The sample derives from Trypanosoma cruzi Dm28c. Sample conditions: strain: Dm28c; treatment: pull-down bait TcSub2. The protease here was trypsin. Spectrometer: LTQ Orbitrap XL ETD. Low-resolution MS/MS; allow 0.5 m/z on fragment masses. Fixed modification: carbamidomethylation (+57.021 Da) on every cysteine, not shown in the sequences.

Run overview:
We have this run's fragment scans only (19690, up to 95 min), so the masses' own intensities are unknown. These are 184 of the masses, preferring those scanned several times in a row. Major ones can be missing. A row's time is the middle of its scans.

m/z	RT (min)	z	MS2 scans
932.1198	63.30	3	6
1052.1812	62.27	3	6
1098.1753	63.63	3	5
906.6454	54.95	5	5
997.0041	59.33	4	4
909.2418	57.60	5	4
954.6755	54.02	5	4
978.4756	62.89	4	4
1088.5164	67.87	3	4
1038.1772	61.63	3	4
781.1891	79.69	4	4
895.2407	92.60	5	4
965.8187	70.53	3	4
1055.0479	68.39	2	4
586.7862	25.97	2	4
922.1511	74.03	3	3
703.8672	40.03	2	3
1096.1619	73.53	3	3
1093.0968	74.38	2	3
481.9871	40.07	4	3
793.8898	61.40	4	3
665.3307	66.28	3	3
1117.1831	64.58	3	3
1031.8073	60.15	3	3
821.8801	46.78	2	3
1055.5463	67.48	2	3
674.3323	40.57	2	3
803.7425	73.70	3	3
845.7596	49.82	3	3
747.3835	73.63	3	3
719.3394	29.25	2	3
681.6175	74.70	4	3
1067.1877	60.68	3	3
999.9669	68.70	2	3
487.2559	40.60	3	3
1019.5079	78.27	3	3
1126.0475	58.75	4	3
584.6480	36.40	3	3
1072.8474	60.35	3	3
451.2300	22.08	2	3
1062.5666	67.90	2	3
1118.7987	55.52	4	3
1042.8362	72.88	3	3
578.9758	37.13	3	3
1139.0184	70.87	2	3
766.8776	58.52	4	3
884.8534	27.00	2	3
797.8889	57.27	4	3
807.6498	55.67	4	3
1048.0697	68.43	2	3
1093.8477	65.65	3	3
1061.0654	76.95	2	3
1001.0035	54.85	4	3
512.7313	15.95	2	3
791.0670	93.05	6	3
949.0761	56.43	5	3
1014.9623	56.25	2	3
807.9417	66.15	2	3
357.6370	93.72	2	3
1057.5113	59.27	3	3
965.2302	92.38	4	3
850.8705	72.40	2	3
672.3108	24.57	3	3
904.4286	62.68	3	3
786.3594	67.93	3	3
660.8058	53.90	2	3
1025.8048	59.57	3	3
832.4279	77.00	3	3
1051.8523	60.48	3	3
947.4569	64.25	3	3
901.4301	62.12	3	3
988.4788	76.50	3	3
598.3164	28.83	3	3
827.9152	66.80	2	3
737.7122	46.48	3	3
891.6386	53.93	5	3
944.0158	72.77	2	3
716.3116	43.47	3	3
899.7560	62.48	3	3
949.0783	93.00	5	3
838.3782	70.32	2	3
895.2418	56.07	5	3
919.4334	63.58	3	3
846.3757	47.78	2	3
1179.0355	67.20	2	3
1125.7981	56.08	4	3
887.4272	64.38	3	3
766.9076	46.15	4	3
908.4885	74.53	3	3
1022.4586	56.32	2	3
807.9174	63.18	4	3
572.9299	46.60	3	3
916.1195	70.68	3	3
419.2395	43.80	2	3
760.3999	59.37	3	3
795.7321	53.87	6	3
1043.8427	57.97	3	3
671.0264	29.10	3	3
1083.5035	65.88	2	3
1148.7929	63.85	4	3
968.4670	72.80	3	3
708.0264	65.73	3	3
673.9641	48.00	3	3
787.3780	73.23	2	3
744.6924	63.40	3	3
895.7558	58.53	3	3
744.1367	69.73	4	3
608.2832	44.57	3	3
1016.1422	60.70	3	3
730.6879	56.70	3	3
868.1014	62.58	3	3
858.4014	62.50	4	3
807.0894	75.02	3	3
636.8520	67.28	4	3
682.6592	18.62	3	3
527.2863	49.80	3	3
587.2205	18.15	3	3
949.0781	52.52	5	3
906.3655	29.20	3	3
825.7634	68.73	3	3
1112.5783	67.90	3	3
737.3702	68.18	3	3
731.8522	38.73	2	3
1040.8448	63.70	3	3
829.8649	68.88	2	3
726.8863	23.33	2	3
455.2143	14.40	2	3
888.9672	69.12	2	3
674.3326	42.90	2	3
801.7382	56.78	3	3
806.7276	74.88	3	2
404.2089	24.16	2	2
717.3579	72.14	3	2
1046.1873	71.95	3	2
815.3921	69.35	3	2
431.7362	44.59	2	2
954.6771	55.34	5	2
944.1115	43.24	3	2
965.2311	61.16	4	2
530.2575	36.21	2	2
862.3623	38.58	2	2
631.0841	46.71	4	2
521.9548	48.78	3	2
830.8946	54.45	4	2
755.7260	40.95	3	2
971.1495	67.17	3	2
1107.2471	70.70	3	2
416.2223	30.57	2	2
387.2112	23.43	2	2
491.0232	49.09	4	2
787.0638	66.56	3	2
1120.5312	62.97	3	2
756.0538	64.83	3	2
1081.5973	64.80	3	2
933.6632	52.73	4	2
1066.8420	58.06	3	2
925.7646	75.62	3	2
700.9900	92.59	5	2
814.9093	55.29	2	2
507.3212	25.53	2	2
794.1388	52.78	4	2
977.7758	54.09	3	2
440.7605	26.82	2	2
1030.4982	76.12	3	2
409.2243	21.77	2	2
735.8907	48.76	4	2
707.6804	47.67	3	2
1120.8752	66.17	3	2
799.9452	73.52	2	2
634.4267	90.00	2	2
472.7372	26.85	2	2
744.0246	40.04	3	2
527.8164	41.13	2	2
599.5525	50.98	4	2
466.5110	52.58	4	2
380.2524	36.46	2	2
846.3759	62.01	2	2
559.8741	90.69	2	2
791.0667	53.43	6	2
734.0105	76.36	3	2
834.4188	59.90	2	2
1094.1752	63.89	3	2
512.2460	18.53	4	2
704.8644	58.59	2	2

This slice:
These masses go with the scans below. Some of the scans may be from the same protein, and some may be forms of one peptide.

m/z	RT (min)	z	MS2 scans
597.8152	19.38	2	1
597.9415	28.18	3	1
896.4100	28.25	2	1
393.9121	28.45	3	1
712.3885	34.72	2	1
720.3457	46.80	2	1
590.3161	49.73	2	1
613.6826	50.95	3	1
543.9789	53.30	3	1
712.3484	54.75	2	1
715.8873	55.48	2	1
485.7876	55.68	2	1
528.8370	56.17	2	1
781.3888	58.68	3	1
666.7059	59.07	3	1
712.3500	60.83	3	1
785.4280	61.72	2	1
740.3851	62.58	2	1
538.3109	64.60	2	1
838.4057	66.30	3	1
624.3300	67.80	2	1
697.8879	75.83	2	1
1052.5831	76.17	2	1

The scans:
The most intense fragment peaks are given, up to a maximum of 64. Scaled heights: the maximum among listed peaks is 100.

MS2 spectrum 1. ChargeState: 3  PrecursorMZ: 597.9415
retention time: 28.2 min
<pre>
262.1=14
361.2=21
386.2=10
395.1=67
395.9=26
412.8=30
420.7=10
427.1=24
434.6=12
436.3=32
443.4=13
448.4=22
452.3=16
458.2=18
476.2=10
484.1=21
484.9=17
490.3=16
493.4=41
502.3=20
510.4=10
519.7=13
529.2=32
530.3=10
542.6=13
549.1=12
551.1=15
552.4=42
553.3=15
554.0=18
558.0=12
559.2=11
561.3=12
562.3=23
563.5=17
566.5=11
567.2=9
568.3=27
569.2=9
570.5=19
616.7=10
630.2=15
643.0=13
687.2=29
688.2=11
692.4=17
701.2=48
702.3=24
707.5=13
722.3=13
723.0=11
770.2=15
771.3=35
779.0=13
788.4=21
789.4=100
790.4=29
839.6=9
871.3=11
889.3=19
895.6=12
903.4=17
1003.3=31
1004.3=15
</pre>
Candidates, best first: {"RDDAAGDSTNPTTEVSR": "secure"}
Protein: C2H2-type domain-containing protein (C3747_47g90, A0A2V2X2H5)
Fragment matches:
y_7: 789.4
b_8++ or y_7++: 395.1
b_7: 701.2
b_10-H2O++: 493.4
y_7-H2O: 771.3
b_9-H2O++: 436.3
b_5: 529.2
b_10: 1003.3
y_7 13C: 790.4
b_7 13C: 702.3
b_8: 788.4
y_3: 361.2
b_10++: 502.3
b_9: 889.3
b_4: 458.2
y_6: 692.4
y_8: 903.4
y_4: 490.3
y_8++: 452.3
b_8-H2O: 770.2
b_10 13C: 1004.3
y_2: 262.1
b_9-H2O: 871.3
b_5 13C: 530.3

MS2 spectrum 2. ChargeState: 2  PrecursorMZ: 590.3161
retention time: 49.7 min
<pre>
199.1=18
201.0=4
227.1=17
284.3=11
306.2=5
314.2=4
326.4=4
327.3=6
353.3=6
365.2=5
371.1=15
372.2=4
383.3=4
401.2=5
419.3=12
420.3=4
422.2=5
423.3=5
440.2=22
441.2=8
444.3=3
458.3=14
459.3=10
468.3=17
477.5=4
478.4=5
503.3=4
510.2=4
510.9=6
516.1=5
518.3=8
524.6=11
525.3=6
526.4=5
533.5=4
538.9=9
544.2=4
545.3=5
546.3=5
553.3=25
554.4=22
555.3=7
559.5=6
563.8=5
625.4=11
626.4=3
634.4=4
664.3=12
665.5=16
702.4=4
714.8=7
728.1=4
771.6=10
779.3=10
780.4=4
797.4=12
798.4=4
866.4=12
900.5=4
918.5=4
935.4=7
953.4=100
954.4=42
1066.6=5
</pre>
Candidates, best first: {"ILSSDADLFAK": "secure"}
Protein: T-complex protein 1 subunit alpha (C4B63_20g172, A0A2V2VHS0)
Fragment matches:
y_9: 953.4
y_9 13C: 954.4
a_2: 199.1
y_9-H2O++: 468.3
b_2: 227.1
y_6: 664.3
b_8-H2O: 797.4
y_8: 866.4
y_7: 779.3
y_9-H2O: 935.4
y_10: 1066.6
y_4: 478.4
b_5: 516.1
y_3: 365.2
b_4: 401.2
b_4-H2O: 383.3
b_7: 702.4
y_7 13C: 780.4
y_2-NH3: 201.0
b_8-H2O 13C: 798.4
b_3: 314.2

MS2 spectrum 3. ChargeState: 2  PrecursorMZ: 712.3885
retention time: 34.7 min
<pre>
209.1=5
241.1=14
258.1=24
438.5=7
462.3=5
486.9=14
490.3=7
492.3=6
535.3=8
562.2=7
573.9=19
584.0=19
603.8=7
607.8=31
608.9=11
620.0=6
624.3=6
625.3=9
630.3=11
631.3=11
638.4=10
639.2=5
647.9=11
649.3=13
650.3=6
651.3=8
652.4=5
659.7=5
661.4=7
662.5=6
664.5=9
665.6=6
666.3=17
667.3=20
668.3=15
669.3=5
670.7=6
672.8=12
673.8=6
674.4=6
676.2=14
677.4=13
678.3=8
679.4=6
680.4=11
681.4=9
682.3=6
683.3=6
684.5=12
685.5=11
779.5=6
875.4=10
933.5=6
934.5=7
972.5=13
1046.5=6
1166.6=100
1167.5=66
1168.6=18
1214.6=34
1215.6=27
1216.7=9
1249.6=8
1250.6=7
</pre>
Candidates, best first: {"TRPPPPPTLYER": "probable"}
Protein: C2H2-type domain-containing protein (C3747_47g90, A0A2V2X2H5)
Fragment matches:
y_10: 1166.6
y_10 13C: 1167.5
b_2: 258.1
y_10++: 584.0
b_2-NH3: 241.1
y_8++: 486.9
y_8: 972.5
y_7: 875.4
b_11++: 625.3
y_9++: 535.3
b_11: 1249.6
y_7++: 438.5
b_11 13C: 1250.6
y_4-H2O: 562.2

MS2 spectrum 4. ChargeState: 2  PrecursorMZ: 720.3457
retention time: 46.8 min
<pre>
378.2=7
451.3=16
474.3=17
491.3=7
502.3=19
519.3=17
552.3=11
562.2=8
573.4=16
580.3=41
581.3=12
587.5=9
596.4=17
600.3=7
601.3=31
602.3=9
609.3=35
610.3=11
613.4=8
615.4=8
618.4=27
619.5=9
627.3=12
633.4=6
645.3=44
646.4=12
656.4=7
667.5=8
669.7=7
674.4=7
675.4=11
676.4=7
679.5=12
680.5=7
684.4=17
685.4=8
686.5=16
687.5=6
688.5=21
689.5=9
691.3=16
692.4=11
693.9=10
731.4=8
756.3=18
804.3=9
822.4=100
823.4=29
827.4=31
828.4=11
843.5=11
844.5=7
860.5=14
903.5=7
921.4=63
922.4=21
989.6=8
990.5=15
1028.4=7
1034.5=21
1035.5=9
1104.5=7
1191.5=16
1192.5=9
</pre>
Candidates, best first: {"GANYLVLEEM(ox)ER": "secure"}
Protein: T-complex protein 1 subunit alpha (C4B63_20g172, A0A2V2VHS0)
Fragment matches:
y_6: 822.4
y_7: 921.4
y_4: 580.3
b_6-NH3: 601.3
y_6 13C: 823.4
b_6: 618.4
y_8: 1034.5
y_7 13C: 922.4
b_5-NH3: 502.3
b_5: 519.3
y_3: 451.3
y_5-H2O: 691.3
b_8: 860.5
y_4 13C: 581.3
b_8-NH3: 843.5
b_6-NH3 13C: 602.3
b_6 13C: 619.5
y_8 13C: 1035.5
b_9: 989.6
b_7: 731.4
b_6-H2O: 600.3
y_10++: 656.4
a_5: 491.3
y_7-H2O: 903.5
a_4: 378.2
b_8-NH3 13C: 844.5

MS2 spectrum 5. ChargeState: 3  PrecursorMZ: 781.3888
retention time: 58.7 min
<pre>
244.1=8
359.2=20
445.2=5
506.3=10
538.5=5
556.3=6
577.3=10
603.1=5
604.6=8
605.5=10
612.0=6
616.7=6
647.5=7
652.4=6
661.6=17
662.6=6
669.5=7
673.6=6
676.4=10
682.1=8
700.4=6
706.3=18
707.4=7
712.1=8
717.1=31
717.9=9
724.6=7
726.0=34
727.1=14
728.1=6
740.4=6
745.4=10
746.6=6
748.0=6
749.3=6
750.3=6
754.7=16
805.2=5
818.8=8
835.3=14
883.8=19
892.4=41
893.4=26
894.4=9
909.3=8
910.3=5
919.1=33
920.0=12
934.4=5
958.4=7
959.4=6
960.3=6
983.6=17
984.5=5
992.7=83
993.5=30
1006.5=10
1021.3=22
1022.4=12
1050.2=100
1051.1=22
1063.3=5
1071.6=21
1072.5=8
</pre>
Candidates, best first: {"VTGAQVVHTLSDLEGEEAFDPK": "secure"}
Protein: T-complex protein 1 subunit alpha (C4B63_20g172, A0A2V2VHS0)
Fragment matches:
b_20++: 1050.2
b_19++: 992.7
y_8: 892.4
b_14++: 726.0
b_18++: 919.1
y_9: 1021.3
y_20++: 1071.6
y_3: 359.2
b_17++: 883.8
y_6: 706.3
b_13++: 661.6
b_19-H2O++: 983.6
b_15++: 754.7
y_7: 835.3
y_9 13C: 1022.4
b_10: 1006.5
y_5: 577.3
b_15-H2O++: 745.4
y_4: 506.3
y_2: 244.1
y_6 13C: 707.4
b_6: 556.3
y_17-H2O++: 934.4

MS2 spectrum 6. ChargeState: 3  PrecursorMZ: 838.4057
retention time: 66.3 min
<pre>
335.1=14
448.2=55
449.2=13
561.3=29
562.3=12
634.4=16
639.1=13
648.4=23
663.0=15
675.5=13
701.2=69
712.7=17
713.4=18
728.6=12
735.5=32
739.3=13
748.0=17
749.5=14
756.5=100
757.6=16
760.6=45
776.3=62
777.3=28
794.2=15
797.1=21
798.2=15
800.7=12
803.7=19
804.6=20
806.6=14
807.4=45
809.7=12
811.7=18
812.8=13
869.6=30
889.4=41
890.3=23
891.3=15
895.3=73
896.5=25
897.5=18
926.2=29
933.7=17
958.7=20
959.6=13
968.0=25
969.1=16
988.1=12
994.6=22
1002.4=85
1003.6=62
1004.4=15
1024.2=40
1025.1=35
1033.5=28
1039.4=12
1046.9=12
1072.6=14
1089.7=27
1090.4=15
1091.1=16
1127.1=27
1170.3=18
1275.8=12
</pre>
Candidates, best first: {"FGEDDVIIISGTSNAVCSSIICR": "secure"}
Protein: T-complex protein 1 subunit alpha (C4B63_20g172, A0A2V2VHS0)
Fragment matches:
y_14++: 756.5
b_9: 1002.4
y_7: 895.3
b_7: 776.3
b_9 13C: 1003.6
y_3: 448.2
b_15++: 760.6
b_8: 889.4
y_6: 735.5
y_16++: 869.6
y_4: 561.3
y_17++: 926.2
b_20++ or y_19++: 1033.5
b_7 13C: 777.3
y_7 13C: 896.5
b_19-H2O++: 968.0
b_8 13C: 890.3
y_5: 648.4
y_8: 994.6
b_22++: 1170.3
b_18++: 933.7
y_13++: 712.7
b_21++ or y_20++: 1090.4
b_6: 663.0
y_2: 335.1
y_4 13C: 562.3

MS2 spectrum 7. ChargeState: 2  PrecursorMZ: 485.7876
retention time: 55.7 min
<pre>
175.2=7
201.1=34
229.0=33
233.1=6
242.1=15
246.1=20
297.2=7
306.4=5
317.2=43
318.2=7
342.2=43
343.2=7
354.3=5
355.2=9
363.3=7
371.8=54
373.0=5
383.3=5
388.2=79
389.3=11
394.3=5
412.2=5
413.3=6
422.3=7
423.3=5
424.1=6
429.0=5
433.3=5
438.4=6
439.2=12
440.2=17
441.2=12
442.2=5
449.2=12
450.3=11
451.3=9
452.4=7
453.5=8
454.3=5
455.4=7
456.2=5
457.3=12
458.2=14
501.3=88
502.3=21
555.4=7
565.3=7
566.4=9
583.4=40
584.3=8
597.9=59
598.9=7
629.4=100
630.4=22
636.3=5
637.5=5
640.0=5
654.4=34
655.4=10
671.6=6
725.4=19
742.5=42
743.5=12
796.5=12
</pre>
Candidates, best first: {"DLLQLAAAR": "secure"}
Protein: CCR4-NOT transcription complex subunit 2 (TCDM_05827, V5BHU1)
Fragment matches:
y_6: 629.4
y_5: 501.3
y_4: 388.2
y_7++: 371.8
b_3: 342.2
y_3: 317.2
y_7: 742.5
b_5: 583.4
a_2: 201.1
b_6: 654.4
b_2: 229.0
y_6 13C: 630.4
y_5 13C: 502.3
y_2: 246.1
b_7: 725.4
b_8: 796.5
y_7 13C: 743.5
y_4 13C: 389.3
b_6 13C: 655.4
b_5-NH3: 566.4
b_5 13C: 584.3
y_1: 175.2
b_5-H2O: 565.3
b_6-H2O: 636.3

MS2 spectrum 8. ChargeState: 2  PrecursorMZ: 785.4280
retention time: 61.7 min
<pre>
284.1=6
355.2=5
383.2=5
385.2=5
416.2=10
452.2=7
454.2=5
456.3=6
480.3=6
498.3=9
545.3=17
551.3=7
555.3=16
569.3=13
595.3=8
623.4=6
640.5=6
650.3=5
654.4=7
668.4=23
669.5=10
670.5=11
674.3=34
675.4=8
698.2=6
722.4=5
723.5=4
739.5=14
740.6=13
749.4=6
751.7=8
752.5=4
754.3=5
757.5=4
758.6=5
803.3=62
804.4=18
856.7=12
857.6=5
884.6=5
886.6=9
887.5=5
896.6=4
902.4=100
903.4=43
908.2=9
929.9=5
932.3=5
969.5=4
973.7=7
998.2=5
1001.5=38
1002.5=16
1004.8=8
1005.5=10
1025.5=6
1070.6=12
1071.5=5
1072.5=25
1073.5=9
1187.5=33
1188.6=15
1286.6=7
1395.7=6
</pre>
Candidates, best first: {"IGLVDAVVEEEQLR": "secure"}
Protein: Enoyl-CoA delta isomerase 1, mitochondrial (TCDM_10529, V5B2L9)
Fragment matches:
y_7: 902.4
y_6: 803.3
y_7 13C: 903.4
y_8: 1001.5
y_5: 674.3
y_10: 1187.5
y_9: 1072.5
b_7: 668.4
y_6 13C: 804.4
y_4: 545.3
y_8 13C: 1002.5
y_10 13C: 1188.6
b_6: 569.3
y_3: 416.2
b_7 13C: 669.5
y_9 13C: 1073.5
b_5: 498.3
y_5 13C: 675.4
y_11: 1286.6
b_6-H2O: 551.3
b_8-H2O: 749.4
b_5-H2O: 480.3
b_10: 1025.5
b_3: 284.1
b_13: 1395.7
a_4: 355.2
b_4: 383.2
b_7-H2O: 650.3
y_7-H2O: 884.6
b_9: 896.6

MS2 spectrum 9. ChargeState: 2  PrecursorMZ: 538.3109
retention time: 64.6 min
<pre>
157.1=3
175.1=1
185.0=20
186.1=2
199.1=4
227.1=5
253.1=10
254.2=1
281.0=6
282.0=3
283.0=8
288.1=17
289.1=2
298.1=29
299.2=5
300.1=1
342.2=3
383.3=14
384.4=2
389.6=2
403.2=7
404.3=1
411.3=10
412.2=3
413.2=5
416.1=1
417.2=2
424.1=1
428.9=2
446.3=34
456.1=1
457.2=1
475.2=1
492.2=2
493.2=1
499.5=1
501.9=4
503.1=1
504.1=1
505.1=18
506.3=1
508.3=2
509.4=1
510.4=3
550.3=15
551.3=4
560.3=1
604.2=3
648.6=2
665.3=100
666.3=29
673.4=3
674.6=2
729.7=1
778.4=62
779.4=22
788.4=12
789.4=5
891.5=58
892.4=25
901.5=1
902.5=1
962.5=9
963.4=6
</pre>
Candidates, best first: {"IALIDFDLR": "secure"}
Protein: T-complex protein 1 subunit alpha (C4B63_20g172, A0A2V2VHS0)
Fragment matches:
y_5: 665.3
y_6: 778.4
y_7: 891.5
y_7++: 446.3
y_5 13C: 666.3
b_3: 298.1
y_7 13C: 892.4
y_6 13C: 779.4
b_2: 185.0
y_2: 288.1
y_4: 550.3
a_4: 383.3
b_7: 788.4
b_4: 411.3
y_8: 962.5
y_3: 403.2
y_8 13C: 963.4
b_7 13C: 789.4
y_4 13C: 551.3
b_4 13C: 412.2
b_6: 673.4
y_6++: 389.6
y_3 13C: 404.3

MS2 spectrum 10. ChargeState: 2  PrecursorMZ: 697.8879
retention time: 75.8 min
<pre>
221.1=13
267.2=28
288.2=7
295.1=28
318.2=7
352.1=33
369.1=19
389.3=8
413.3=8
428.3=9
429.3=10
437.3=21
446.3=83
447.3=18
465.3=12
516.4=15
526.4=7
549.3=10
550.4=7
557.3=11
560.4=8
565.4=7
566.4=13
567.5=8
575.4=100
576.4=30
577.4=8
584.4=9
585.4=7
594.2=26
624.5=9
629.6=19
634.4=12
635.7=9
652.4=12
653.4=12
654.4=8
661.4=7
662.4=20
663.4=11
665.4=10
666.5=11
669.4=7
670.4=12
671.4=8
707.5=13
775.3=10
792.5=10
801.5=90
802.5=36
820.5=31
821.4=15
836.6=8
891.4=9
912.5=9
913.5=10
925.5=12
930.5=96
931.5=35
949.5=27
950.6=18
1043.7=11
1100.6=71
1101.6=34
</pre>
Candidates, best first: {"FFGLELIEGTLR": "secure"}
Protein: T-complex protein 1 subunit alpha (C4B63_20g172, A0A2V2VHS0)
Fragment matches:
y_5: 575.4
y_8: 930.5
y_7: 801.5
y_4: 446.3
y_10: 1100.6
y_7 13C: 802.5
y_8 13C: 931.5
y_10 13C: 1101.6
b_3: 352.1
b_7: 820.5
a_2: 267.2
b_2: 295.1
b_8: 949.5
b_5: 594.2
a_4: 437.3
b_8 13C: 950.6
b_7 13C: 821.4
a_5: 566.4
b_6: 707.5
y_6-H2O: 670.4
b_4: 465.3
y_9: 1043.7
y_8-NH3: 913.5
y_11++: 624.5
y_8-H2O: 912.5
y_3: 389.3
y_2: 288.2

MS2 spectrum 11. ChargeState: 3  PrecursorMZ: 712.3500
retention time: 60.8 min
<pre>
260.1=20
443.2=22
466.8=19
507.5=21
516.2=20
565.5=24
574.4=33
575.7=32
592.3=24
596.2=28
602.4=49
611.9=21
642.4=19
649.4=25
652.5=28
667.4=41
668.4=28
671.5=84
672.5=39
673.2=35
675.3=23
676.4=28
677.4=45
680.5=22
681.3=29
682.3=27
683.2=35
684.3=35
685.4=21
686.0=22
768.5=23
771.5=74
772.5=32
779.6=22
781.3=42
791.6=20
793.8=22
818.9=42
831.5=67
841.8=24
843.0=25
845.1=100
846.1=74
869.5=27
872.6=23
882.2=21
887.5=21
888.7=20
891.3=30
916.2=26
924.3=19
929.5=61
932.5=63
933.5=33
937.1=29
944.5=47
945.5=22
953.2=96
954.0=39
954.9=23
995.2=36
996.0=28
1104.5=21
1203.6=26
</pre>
Candidates, best first: {"MLVDDVGDVCVTNDGATILK": "secure"}
Protein: T-complex protein 1 subunit alpha (C4B63_20g172, A0A2V2VHS0)
Fragment matches:
y_8: 831.5
y_9: 932.5
b_18-H2O++: 929.5
y_6: 602.4
b_9: 944.5
y_15++: 781.3
b_19++: 995.2
b_5: 574.4
y_9 13C: 933.5
y_11++: 596.2
b_11: 1203.6
b_9 13C: 945.5
b_17++: 882.2
b_10: 1104.5
y_10++: 516.2
y_2: 260.1
y_9++: 466.8

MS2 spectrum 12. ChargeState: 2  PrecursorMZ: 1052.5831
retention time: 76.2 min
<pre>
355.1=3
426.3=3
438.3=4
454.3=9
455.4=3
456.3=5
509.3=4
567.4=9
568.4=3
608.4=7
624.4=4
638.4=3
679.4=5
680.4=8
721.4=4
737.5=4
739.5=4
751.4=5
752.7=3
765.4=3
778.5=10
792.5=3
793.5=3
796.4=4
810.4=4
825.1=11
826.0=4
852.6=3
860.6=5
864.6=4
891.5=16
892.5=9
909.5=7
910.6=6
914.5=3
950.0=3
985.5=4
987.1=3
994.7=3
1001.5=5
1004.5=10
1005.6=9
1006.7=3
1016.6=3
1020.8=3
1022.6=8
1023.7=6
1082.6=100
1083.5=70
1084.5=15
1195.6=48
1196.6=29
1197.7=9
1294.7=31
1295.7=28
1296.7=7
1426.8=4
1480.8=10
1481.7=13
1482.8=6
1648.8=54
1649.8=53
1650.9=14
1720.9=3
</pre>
Candidates, best first: {"LGITAPAWVIPAYAYVVGSR": "secure"}
Protein: Enoyl-CoA delta isomerase 1, mitochondrial (TCDM_10529, V5B2L9)
Fragment matches:
y_10: 1082.6
y_10 13C: 1083.5
y_15: 1648.8
y_15 13C: 1649.8
y_11: 1195.6
y_12: 1294.7
y_11 13C: 1196.6
y_12 13C: 1295.7
b_9-H2O: 891.5
y_15++: 825.1
b_10-H2O: 1004.5
y_13: 1480.8
b_9-H2O 13C: 892.5
b_10: 1022.6
y_6: 680.4
b_9: 909.5
b_10 13C: 1023.7
y_7: 751.4
b_5: 456.3
y_16++: 860.6
b_7: 624.4
y_9: 985.5
b_8: 810.4
b_5-H2O: 438.3
y_8: 914.5
b_8-H2O: 792.5
y_19-H2O++: 987.1

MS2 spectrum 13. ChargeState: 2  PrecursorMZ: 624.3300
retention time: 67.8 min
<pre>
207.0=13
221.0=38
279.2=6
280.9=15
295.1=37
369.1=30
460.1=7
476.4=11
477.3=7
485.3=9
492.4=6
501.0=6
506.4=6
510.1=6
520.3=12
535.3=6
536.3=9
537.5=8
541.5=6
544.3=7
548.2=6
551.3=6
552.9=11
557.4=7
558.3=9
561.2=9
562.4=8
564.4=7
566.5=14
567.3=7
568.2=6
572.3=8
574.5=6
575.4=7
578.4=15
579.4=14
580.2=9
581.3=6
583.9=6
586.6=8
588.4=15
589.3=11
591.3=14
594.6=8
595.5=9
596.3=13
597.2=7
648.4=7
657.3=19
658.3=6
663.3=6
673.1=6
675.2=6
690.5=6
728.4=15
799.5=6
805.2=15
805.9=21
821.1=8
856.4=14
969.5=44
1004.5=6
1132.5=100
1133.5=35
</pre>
Candidates, best first: {"AITEELAQLYP": "probable"}
Protein: MIF4G domain-containing protein (TCDM_02215, V5BWN0)
Fragment matches:
b_10: 1132.5
b_9: 969.5
b_10 13C: 1133.5
b_6: 657.3
b_7: 728.4
b_8: 856.4
y_5: 591.3
y_4: 520.3
b_5: 544.3
y_2: 279.2
b_6 13C: 658.3

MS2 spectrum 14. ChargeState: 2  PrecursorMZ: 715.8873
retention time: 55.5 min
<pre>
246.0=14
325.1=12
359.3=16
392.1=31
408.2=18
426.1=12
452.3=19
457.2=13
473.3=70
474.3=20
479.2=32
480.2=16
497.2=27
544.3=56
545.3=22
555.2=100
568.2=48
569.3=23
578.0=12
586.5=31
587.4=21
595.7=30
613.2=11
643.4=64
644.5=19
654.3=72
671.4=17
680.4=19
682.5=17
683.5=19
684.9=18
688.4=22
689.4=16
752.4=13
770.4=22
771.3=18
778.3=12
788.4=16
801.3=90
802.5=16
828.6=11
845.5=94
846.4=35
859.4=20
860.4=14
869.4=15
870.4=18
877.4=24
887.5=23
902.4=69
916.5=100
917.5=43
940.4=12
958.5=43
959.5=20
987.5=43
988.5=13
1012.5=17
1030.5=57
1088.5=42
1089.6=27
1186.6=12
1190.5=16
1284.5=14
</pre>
Candidates, best first: {"ENVTAAMAVANIVK": "secure"}
Protein: T-complex protein 1 subunit alpha (C4B63_20g172, A0A2V2VHS0)
Fragment matches:
y_9: 916.5
y_8: 845.5
y_4: 473.3
y_6: 643.4
y_5: 544.3
b_6-H2O: 568.2
y_10: 987.5
y_9 13C: 917.5
b_10: 958.5
y_11: 1088.5
y_8 13C: 846.4
b_5-H2O: 497.2
y_11 13C: 1089.6
b_9: 887.5
y_5 13C: 545.3
b_8-H2O: 770.4
a_9: 859.4
y_4 13C: 474.3
b_10 13C: 959.5
y_6 13C: 644.5
b_9-NH3: 870.4
b_8: 788.4
y_3: 359.3
b_9-H2O: 869.4
b_13: 1284.5
y_10 13C: 988.5
b_10-H2O: 940.4
b_4-H2O: 426.1
b_3-H2O: 325.1

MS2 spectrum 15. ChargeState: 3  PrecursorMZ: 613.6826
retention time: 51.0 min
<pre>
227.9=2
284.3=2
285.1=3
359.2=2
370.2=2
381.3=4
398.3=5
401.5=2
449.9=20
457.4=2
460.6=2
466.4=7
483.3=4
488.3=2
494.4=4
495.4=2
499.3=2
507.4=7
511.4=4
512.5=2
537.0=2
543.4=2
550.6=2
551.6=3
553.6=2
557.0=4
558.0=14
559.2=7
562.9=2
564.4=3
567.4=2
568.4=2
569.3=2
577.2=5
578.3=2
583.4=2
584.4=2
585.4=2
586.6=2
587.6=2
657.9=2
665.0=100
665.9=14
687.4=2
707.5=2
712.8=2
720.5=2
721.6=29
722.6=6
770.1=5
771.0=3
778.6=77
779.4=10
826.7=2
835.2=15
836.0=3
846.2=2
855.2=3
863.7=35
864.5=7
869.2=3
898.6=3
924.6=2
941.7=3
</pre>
Candidates, best first: {"LGINITITDPNKAEAIR": "secure"}
Protein: T-complex protein 1 subunit alpha (C4B63_20g172, A0A2V2VHS0)
Fragment matches:
y_12++: 665.0
y_14++: 778.6
y_16++: 863.7
y_13++: 721.6
y_8++: 449.9
y_15++: 835.2
y_10++: 558.0
y_9++: 507.4
b_4: 398.3
b_5: 511.4
b_5-NH3: 494.4
b_4-NH3: 381.3
y_8: 898.6
b_9: 941.7
y_4: 488.3
y_3: 359.2
y_6: 687.4
b_5 13C: 512.5

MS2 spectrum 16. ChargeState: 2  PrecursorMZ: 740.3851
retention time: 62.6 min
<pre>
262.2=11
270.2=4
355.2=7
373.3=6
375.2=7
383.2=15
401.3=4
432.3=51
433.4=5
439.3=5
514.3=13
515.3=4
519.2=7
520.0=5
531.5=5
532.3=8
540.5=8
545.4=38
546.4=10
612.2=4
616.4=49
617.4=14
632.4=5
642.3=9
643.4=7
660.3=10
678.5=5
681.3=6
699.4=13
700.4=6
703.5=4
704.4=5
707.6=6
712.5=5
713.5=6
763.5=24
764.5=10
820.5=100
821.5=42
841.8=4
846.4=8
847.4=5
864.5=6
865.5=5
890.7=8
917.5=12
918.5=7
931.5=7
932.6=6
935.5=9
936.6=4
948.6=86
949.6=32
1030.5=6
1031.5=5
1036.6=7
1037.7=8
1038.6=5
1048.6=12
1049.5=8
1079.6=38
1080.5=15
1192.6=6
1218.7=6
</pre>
Candidates, best first: {"ESALMQGFALGLSR": "secure"}
Protein: T-complex protein 1 subunit alpha (C4B63_20g172, A0A2V2VHS0)
Fragment matches:
y_8: 820.5
y_9: 948.6
y_4: 432.3
y_6: 616.4
y_8 13C: 821.5
y_5: 545.4
y_10: 1079.6
y_9 13C: 949.6
y_7: 763.5
y_10 13C: 1080.5
b_4-H2O: 383.2
y_6 13C: 617.4
b_7-H2O: 699.4
b_5-H2O: 514.3
b_9-H2O: 917.5
b_10: 1048.6
y_2: 262.2
y_7 13C: 764.5
b_6: 660.3
y_5 13C: 546.4
b_6-H2O: 642.3
b_9: 935.5
b_8-H2O: 846.4
b_5: 532.3
b_10 13C: 1049.5
y_10++: 540.5
y_3: 375.2
y_9-NH3: 931.5
b_8: 864.5
b_10-H2O: 1030.5
b_12: 1218.7
a_4: 373.3
y_11: 1192.6
y_4 13C: 433.4
b_9 13C: 936.6
b_3-H2O: 270.2
b_4: 401.3

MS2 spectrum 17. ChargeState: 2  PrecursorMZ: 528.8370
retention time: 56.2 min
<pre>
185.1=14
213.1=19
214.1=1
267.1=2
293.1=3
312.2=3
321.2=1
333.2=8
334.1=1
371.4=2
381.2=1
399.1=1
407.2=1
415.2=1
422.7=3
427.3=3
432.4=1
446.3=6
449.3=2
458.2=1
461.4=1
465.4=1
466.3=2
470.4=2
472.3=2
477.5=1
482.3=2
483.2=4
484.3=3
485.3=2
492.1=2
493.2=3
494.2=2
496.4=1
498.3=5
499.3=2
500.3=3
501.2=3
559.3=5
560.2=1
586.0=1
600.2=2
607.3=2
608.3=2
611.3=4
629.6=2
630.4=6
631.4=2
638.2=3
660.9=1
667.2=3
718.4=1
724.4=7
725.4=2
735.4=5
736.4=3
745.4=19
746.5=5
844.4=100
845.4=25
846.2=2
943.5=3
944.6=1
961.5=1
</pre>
Candidates, best first: {"IVVDAILSVK": "secure"}
Protein: T-complex protein 1 subunit alpha (C4B63_20g172, A0A2V2VHS0)
Fragment matches:
y_8: 844.4
y_8 13C: 845.4
b_2: 213.1
y_7: 745.4
a_2: 185.1
y_3: 333.2
b_7: 724.4
y_6: 630.4
y_4: 446.3
y_5: 559.3
b_5: 498.3
y_7 13C: 746.5
b_6: 611.3
b_3: 312.2
y_8++: 422.7
y_9: 943.5
b_4: 427.3
y_6 13C: 631.4
b_5 13C: 499.3
b_7 13C: 725.4
y_5 13C: 560.2
y_9 13C: 944.6

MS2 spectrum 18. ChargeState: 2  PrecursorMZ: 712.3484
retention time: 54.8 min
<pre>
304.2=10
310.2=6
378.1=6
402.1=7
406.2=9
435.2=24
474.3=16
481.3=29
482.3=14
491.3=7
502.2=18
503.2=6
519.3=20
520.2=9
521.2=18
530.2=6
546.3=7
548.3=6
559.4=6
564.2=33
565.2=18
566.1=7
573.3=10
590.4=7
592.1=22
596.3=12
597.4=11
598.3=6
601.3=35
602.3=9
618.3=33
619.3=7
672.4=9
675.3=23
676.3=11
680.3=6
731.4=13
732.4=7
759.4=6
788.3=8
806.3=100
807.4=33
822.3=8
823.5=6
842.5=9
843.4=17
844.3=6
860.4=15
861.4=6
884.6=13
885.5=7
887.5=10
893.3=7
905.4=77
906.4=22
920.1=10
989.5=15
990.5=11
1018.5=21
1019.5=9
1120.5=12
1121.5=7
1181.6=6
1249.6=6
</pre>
Compared with scan 4, this peptide measures about 15.99 Da lighter. Recurring here: scan 4's b_5, b_6, b_7, b_8 and b_9. Shifted by that mass: scan 4's y_3 to 435.2, y_4 to 564.2, y_6 to 806.3, y_7 to 905.4, y_8 to 1018.5.
Candidates, best first: {"GANYLVLEEMER": "secure"}
Protein: T-complex protein 1 subunit alpha (C4B63_20g172, A0A2V2VHS0)
Fragment matches:
y_6: 806.3
y_7: 905.4
b_6-NH3: 601.3
y_4: 564.2
y_6 13C: 807.4
b_6: 618.3
y_3: 435.2
y_7 13C: 906.4
y_8: 1018.5
b_5: 519.3
b_5-NH3: 502.2
b_8-NH3: 843.4
b_8: 860.4
b_9: 989.5
b_7: 731.4
b_10: 1120.5
b_9 13C: 990.5
y_2: 304.2
b_4: 406.2
b_5 13C: 520.2
b_8-H2O: 842.5
b_6-NH3 13C: 602.3
y_8 13C: 1019.5
a_5: 491.3
b_6 13C: 619.3
a_6: 590.4
b_10 13C: 1121.5
b_7 13C: 732.4
y_4-H2O: 546.3
b_11: 1249.6
b_8 13C: 861.4
b_8-NH3 13C: 844.3
a_4: 378.1
b_5-NH3 13C: 503.2
y_9: 1181.6

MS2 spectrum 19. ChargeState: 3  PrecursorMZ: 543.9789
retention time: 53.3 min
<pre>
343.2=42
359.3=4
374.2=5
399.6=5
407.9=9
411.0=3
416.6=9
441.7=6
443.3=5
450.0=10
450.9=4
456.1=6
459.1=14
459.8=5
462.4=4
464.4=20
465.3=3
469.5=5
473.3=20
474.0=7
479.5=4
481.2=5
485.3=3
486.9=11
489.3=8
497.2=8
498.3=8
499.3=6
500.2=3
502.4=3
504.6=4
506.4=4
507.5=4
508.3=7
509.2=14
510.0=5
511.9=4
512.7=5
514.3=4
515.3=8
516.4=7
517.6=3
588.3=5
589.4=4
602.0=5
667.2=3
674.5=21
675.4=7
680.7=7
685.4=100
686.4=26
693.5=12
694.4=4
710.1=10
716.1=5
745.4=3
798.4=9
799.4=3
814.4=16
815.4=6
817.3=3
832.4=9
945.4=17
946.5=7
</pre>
Candidates, best first: {"FLKENLSLPVDGLGK": "probable"}
Protein: T-complex protein 1 subunit alpha (C4B63_20g172, A0A2V2VHS0)
Fragment matches:
y_7 or y_13++: 685.4
y_7++: 343.2
b_8++: 473.3
b_8-H2O++: 464.4
b_8: 945.4
b_7-H2O++: 407.9
b_7++: 416.6
b_7: 832.4
y_8: 798.4
y_5: 489.3
b_8 13C: 946.5
y_4: 374.2
y_6: 588.3
y_9++: 443.3
y_8 13C: 799.4
b_6: 745.4

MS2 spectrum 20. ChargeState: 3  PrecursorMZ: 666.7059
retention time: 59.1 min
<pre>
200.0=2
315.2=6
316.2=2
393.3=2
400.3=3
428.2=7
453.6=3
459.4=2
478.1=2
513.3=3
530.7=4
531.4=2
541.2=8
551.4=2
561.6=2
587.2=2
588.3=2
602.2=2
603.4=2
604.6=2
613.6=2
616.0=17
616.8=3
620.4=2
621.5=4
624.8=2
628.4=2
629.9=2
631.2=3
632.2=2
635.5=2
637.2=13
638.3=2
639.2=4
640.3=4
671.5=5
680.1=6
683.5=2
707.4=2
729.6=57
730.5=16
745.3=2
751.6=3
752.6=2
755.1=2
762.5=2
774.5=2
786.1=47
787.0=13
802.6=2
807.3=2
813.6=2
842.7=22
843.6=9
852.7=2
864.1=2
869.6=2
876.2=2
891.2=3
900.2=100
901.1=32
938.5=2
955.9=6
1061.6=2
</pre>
Candidates, best first: {"AQDLIVQGIHATSIIAGYK": "secure"}
Protein: T-complex protein 1 subunit alpha (C4B63_20g172, A0A2V2VHS0)
Fragment matches:
y_17++: 900.2
y_14++: 729.6
y_15++: 786.1
y_16++: 842.7
y_12++: 616.0
y_18-H2O+++: 637.2
b_5: 541.2
b_4: 428.2
b_3: 315.2
y_13++: 680.1
y_10++: 530.7
a_4: 400.3
a_5: 513.3
b_2: 200.0

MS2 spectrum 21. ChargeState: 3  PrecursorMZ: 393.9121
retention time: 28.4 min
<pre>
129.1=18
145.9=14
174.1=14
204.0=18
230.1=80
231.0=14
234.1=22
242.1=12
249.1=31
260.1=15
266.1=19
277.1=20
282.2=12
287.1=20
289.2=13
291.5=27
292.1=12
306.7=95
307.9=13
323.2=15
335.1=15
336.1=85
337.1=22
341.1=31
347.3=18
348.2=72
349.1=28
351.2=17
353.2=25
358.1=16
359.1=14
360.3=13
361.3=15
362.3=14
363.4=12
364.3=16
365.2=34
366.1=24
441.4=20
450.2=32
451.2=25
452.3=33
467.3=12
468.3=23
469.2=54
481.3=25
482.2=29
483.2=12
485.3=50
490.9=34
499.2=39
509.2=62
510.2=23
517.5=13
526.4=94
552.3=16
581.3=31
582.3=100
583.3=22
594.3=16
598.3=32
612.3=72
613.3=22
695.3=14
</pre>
Candidates, best first: {"KAVSVLLQHGK": "secure"}
Protein: T-complex protein 1 subunit alpha (C4B63_20g172, A0A2V2VHS0)
Fragment matches:
y_5: 582.3
y_10++: 526.4
y_6++: 348.2
y_4: 469.2
b_5: 485.3
y_9++: 490.9
b_6: 598.3
y_3: 341.1
y_5 13C: 583.3
y_8++: 441.4
y_2: 204.0
y_1-H2O: 129.1
y_3-H2O: 323.2
y_6: 695.3
b_10++ or y_10-H2O++: 517.5
y_5++: 292.1
b_3-NH3: 282.2

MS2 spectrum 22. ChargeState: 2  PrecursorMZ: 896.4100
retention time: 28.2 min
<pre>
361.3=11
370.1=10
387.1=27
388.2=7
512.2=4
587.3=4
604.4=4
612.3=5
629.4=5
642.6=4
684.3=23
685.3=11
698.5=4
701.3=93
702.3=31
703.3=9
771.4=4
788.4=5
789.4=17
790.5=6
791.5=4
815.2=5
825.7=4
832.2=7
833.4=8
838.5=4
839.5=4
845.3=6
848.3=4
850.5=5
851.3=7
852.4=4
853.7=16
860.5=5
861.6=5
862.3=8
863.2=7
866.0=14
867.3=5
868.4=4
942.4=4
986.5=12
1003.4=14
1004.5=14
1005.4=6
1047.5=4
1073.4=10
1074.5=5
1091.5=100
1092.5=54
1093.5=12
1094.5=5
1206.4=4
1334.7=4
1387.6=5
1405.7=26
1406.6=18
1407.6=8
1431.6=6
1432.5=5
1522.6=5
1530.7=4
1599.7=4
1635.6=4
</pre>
Same neutral mass as scan 1, at another charge and at about the same time. Recurring here: that scan's b_7, b_8, b_10, y_3 and y_7.
Candidates, best first: {"RDDAAGDSTNPTTEVSR": "secure"}
Protein: C2H2-type domain-containing protein (C3747_47g90, A0A2V2X2H5)
Fragment matches:
y_10: 1091.5
b_7: 701.3
y_10 13C: 1092.5
b_7 13C: 702.3
b_3: 387.1
y_14: 1405.7
b_7-NH3: 684.3
y_14 13C: 1406.6
y_7: 789.4
b_10: 1003.4
y_9: 1004.5
y_9-H2O: 986.5
b_7-NH3 13C: 685.3
y_3: 361.3
b_3-NH3: 370.1
b_3 13C: 388.2
y_7 13C: 790.5
y_9 13C: 1005.4
b_14: 1431.6
y_14-H2O: 1387.6
b_8: 788.4
b_14 13C: 1432.5
y_13: 1334.7
y_11: 1206.4
y_16: 1635.6
b_15: 1530.7
b_16-H2O: 1599.7
b_5-NH3: 512.2

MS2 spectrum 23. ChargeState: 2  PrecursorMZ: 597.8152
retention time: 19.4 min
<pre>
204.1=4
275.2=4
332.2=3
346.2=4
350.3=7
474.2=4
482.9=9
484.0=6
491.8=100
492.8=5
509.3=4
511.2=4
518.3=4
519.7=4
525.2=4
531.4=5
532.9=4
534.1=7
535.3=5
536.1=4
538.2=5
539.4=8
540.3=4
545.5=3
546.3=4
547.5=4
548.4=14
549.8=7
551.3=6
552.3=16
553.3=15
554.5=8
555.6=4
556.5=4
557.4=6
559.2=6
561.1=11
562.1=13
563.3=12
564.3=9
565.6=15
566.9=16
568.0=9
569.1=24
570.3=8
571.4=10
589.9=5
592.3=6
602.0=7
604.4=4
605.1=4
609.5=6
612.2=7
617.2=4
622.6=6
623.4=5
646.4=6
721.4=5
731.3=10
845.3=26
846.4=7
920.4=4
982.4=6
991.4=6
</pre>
Candidates, best first: {"VLHNEQQAAGK": "secure"}
Protein: T-complex protein 1 subunit alpha (C4B63_20g172, A0A2V2VHS0)
Fragment matches:
y_9++: 491.8
y_8: 845.3
y_10++: 548.4
y_7: 731.3
y_9-H2O++: 482.9
y_8 13C: 846.4
b_3: 350.3
y_9: 982.4
b_9: 991.4
b_6: 721.4
y_3: 275.2
b_8: 920.4
y_5: 474.2
y_4: 346.2
y_2: 204.1
b_3-H2O: 332.2

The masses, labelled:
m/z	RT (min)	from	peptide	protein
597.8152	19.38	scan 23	VLHNEQQAAGK	T-complex protein 1 subunit alpha (A0A2V2VHS0)
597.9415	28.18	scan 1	RDDAAGDSTNPTTEVSR	C2H2-type domain-containing protein (A0A2V2X2H5)
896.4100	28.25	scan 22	RDDAAGDSTNPTTEVSR	C2H2-type domain-containing protein (A0A2V2X2H5)
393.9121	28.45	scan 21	KAVSVLLQHGK	T-complex protein 1 subunit alpha (A0A2V2VHS0)
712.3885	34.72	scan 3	TRPPPPPTLYER	C2H2-type domain-containing protein (A0A2V2X2H5)
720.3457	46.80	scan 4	GANYLVLEEM(ox)ER	T-complex protein 1 subunit alpha (A0A2V2VHS0)
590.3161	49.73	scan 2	ILSSDADLFAK	T-complex protein 1 subunit alpha (A0A2V2VHS0)
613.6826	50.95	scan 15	LGINITITDPNKAEAIR	T-complex protein 1 subunit alpha (A0A2V2VHS0)
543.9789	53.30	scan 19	FLKENLSLPVDGLGK	T-complex protein 1 subunit alpha (A0A2V2VHS0)
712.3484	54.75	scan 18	GANYLVLEEMER	T-complex protein 1 subunit alpha (A0A2V2VHS0)
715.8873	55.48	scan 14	ENVTAAMAVANIVK	T-complex protein 1 subunit alpha (A0A2V2VHS0)
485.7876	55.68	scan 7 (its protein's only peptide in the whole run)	DLLQLAAAR	CCR4-NOT transcription complex subunit 2 (V5BHU1) (rests on one peptide)
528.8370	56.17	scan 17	IVVDAILSVK	T-complex protein 1 subunit alpha (A0A2V2VHS0)
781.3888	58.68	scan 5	VTGAQVVHTLSDLEGEEAFDPK	T-complex protein 1 subunit alpha (A0A2V2VHS0)
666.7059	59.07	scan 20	AQDLIVQGIHATSIIAGYK	T-complex protein 1 subunit alpha (A0A2V2VHS0)
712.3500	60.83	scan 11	MLVDDVGDVCVTNDGATILK	T-complex protein 1 subunit alpha (A0A2V2VHS0)
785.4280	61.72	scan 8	IGLVDAVVEEEQLR	Enoyl-CoA delta isomerase 1, mitochondrial (V5B2L9)
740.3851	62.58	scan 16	ESALMQGFALGLSR	T-complex protein 1 subunit alpha (A0A2V2VHS0)
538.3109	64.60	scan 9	IALIDFDLR	T-complex protein 1 subunit alpha (A0A2V2VHS0)
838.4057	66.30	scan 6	FGEDDVIIISGTSNAVCSSIICR	T-complex protein 1 subunit alpha (A0A2V2VHS0)
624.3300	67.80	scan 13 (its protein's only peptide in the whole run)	AITEELAQLYP	MIF4G domain-containing protein (V5BWN0) (rests on one peptide)
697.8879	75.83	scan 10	FFGLELIEGTLR	T-complex protein 1 subunit alpha (A0A2V2VHS0)
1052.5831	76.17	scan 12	LGITAPAWVIPAYAYVVGSR	Enoyl-CoA delta isomerase 1, mitochondrial (V5B2L9)

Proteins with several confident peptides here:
- Scans 1, 3 and 22: 2 peptides of C2H2-type domain-containing protein (C3747_47g90, A0A2V2X2H5). These scans cover residues 524-540 and 567-578 of its 607 residues.
- Scans 2, 4, 5, 6, 9, 10, 11, 14, 15, 16, 17, 18, 19, 20, 21 and 23: 15 peptides of T-complex protein 1 subunit alpha (C4B63_20g172, A0A2V2VHS0). These scans cover residues 24-37, 48-67, 108-126, 135-149, 164-184, 197-207, 211-224, 238-246, 252-268, 326-347, 360-394, 473-483 and 490-501 of its 547 residues.
- Scans 8 and 12: 2 peptides of Enoyl-CoA delta isomerase 1, mitochondrial (TCDM_10529, V5B2L9). These scans cover residues 265-284 and 304-317 of its 390 residues.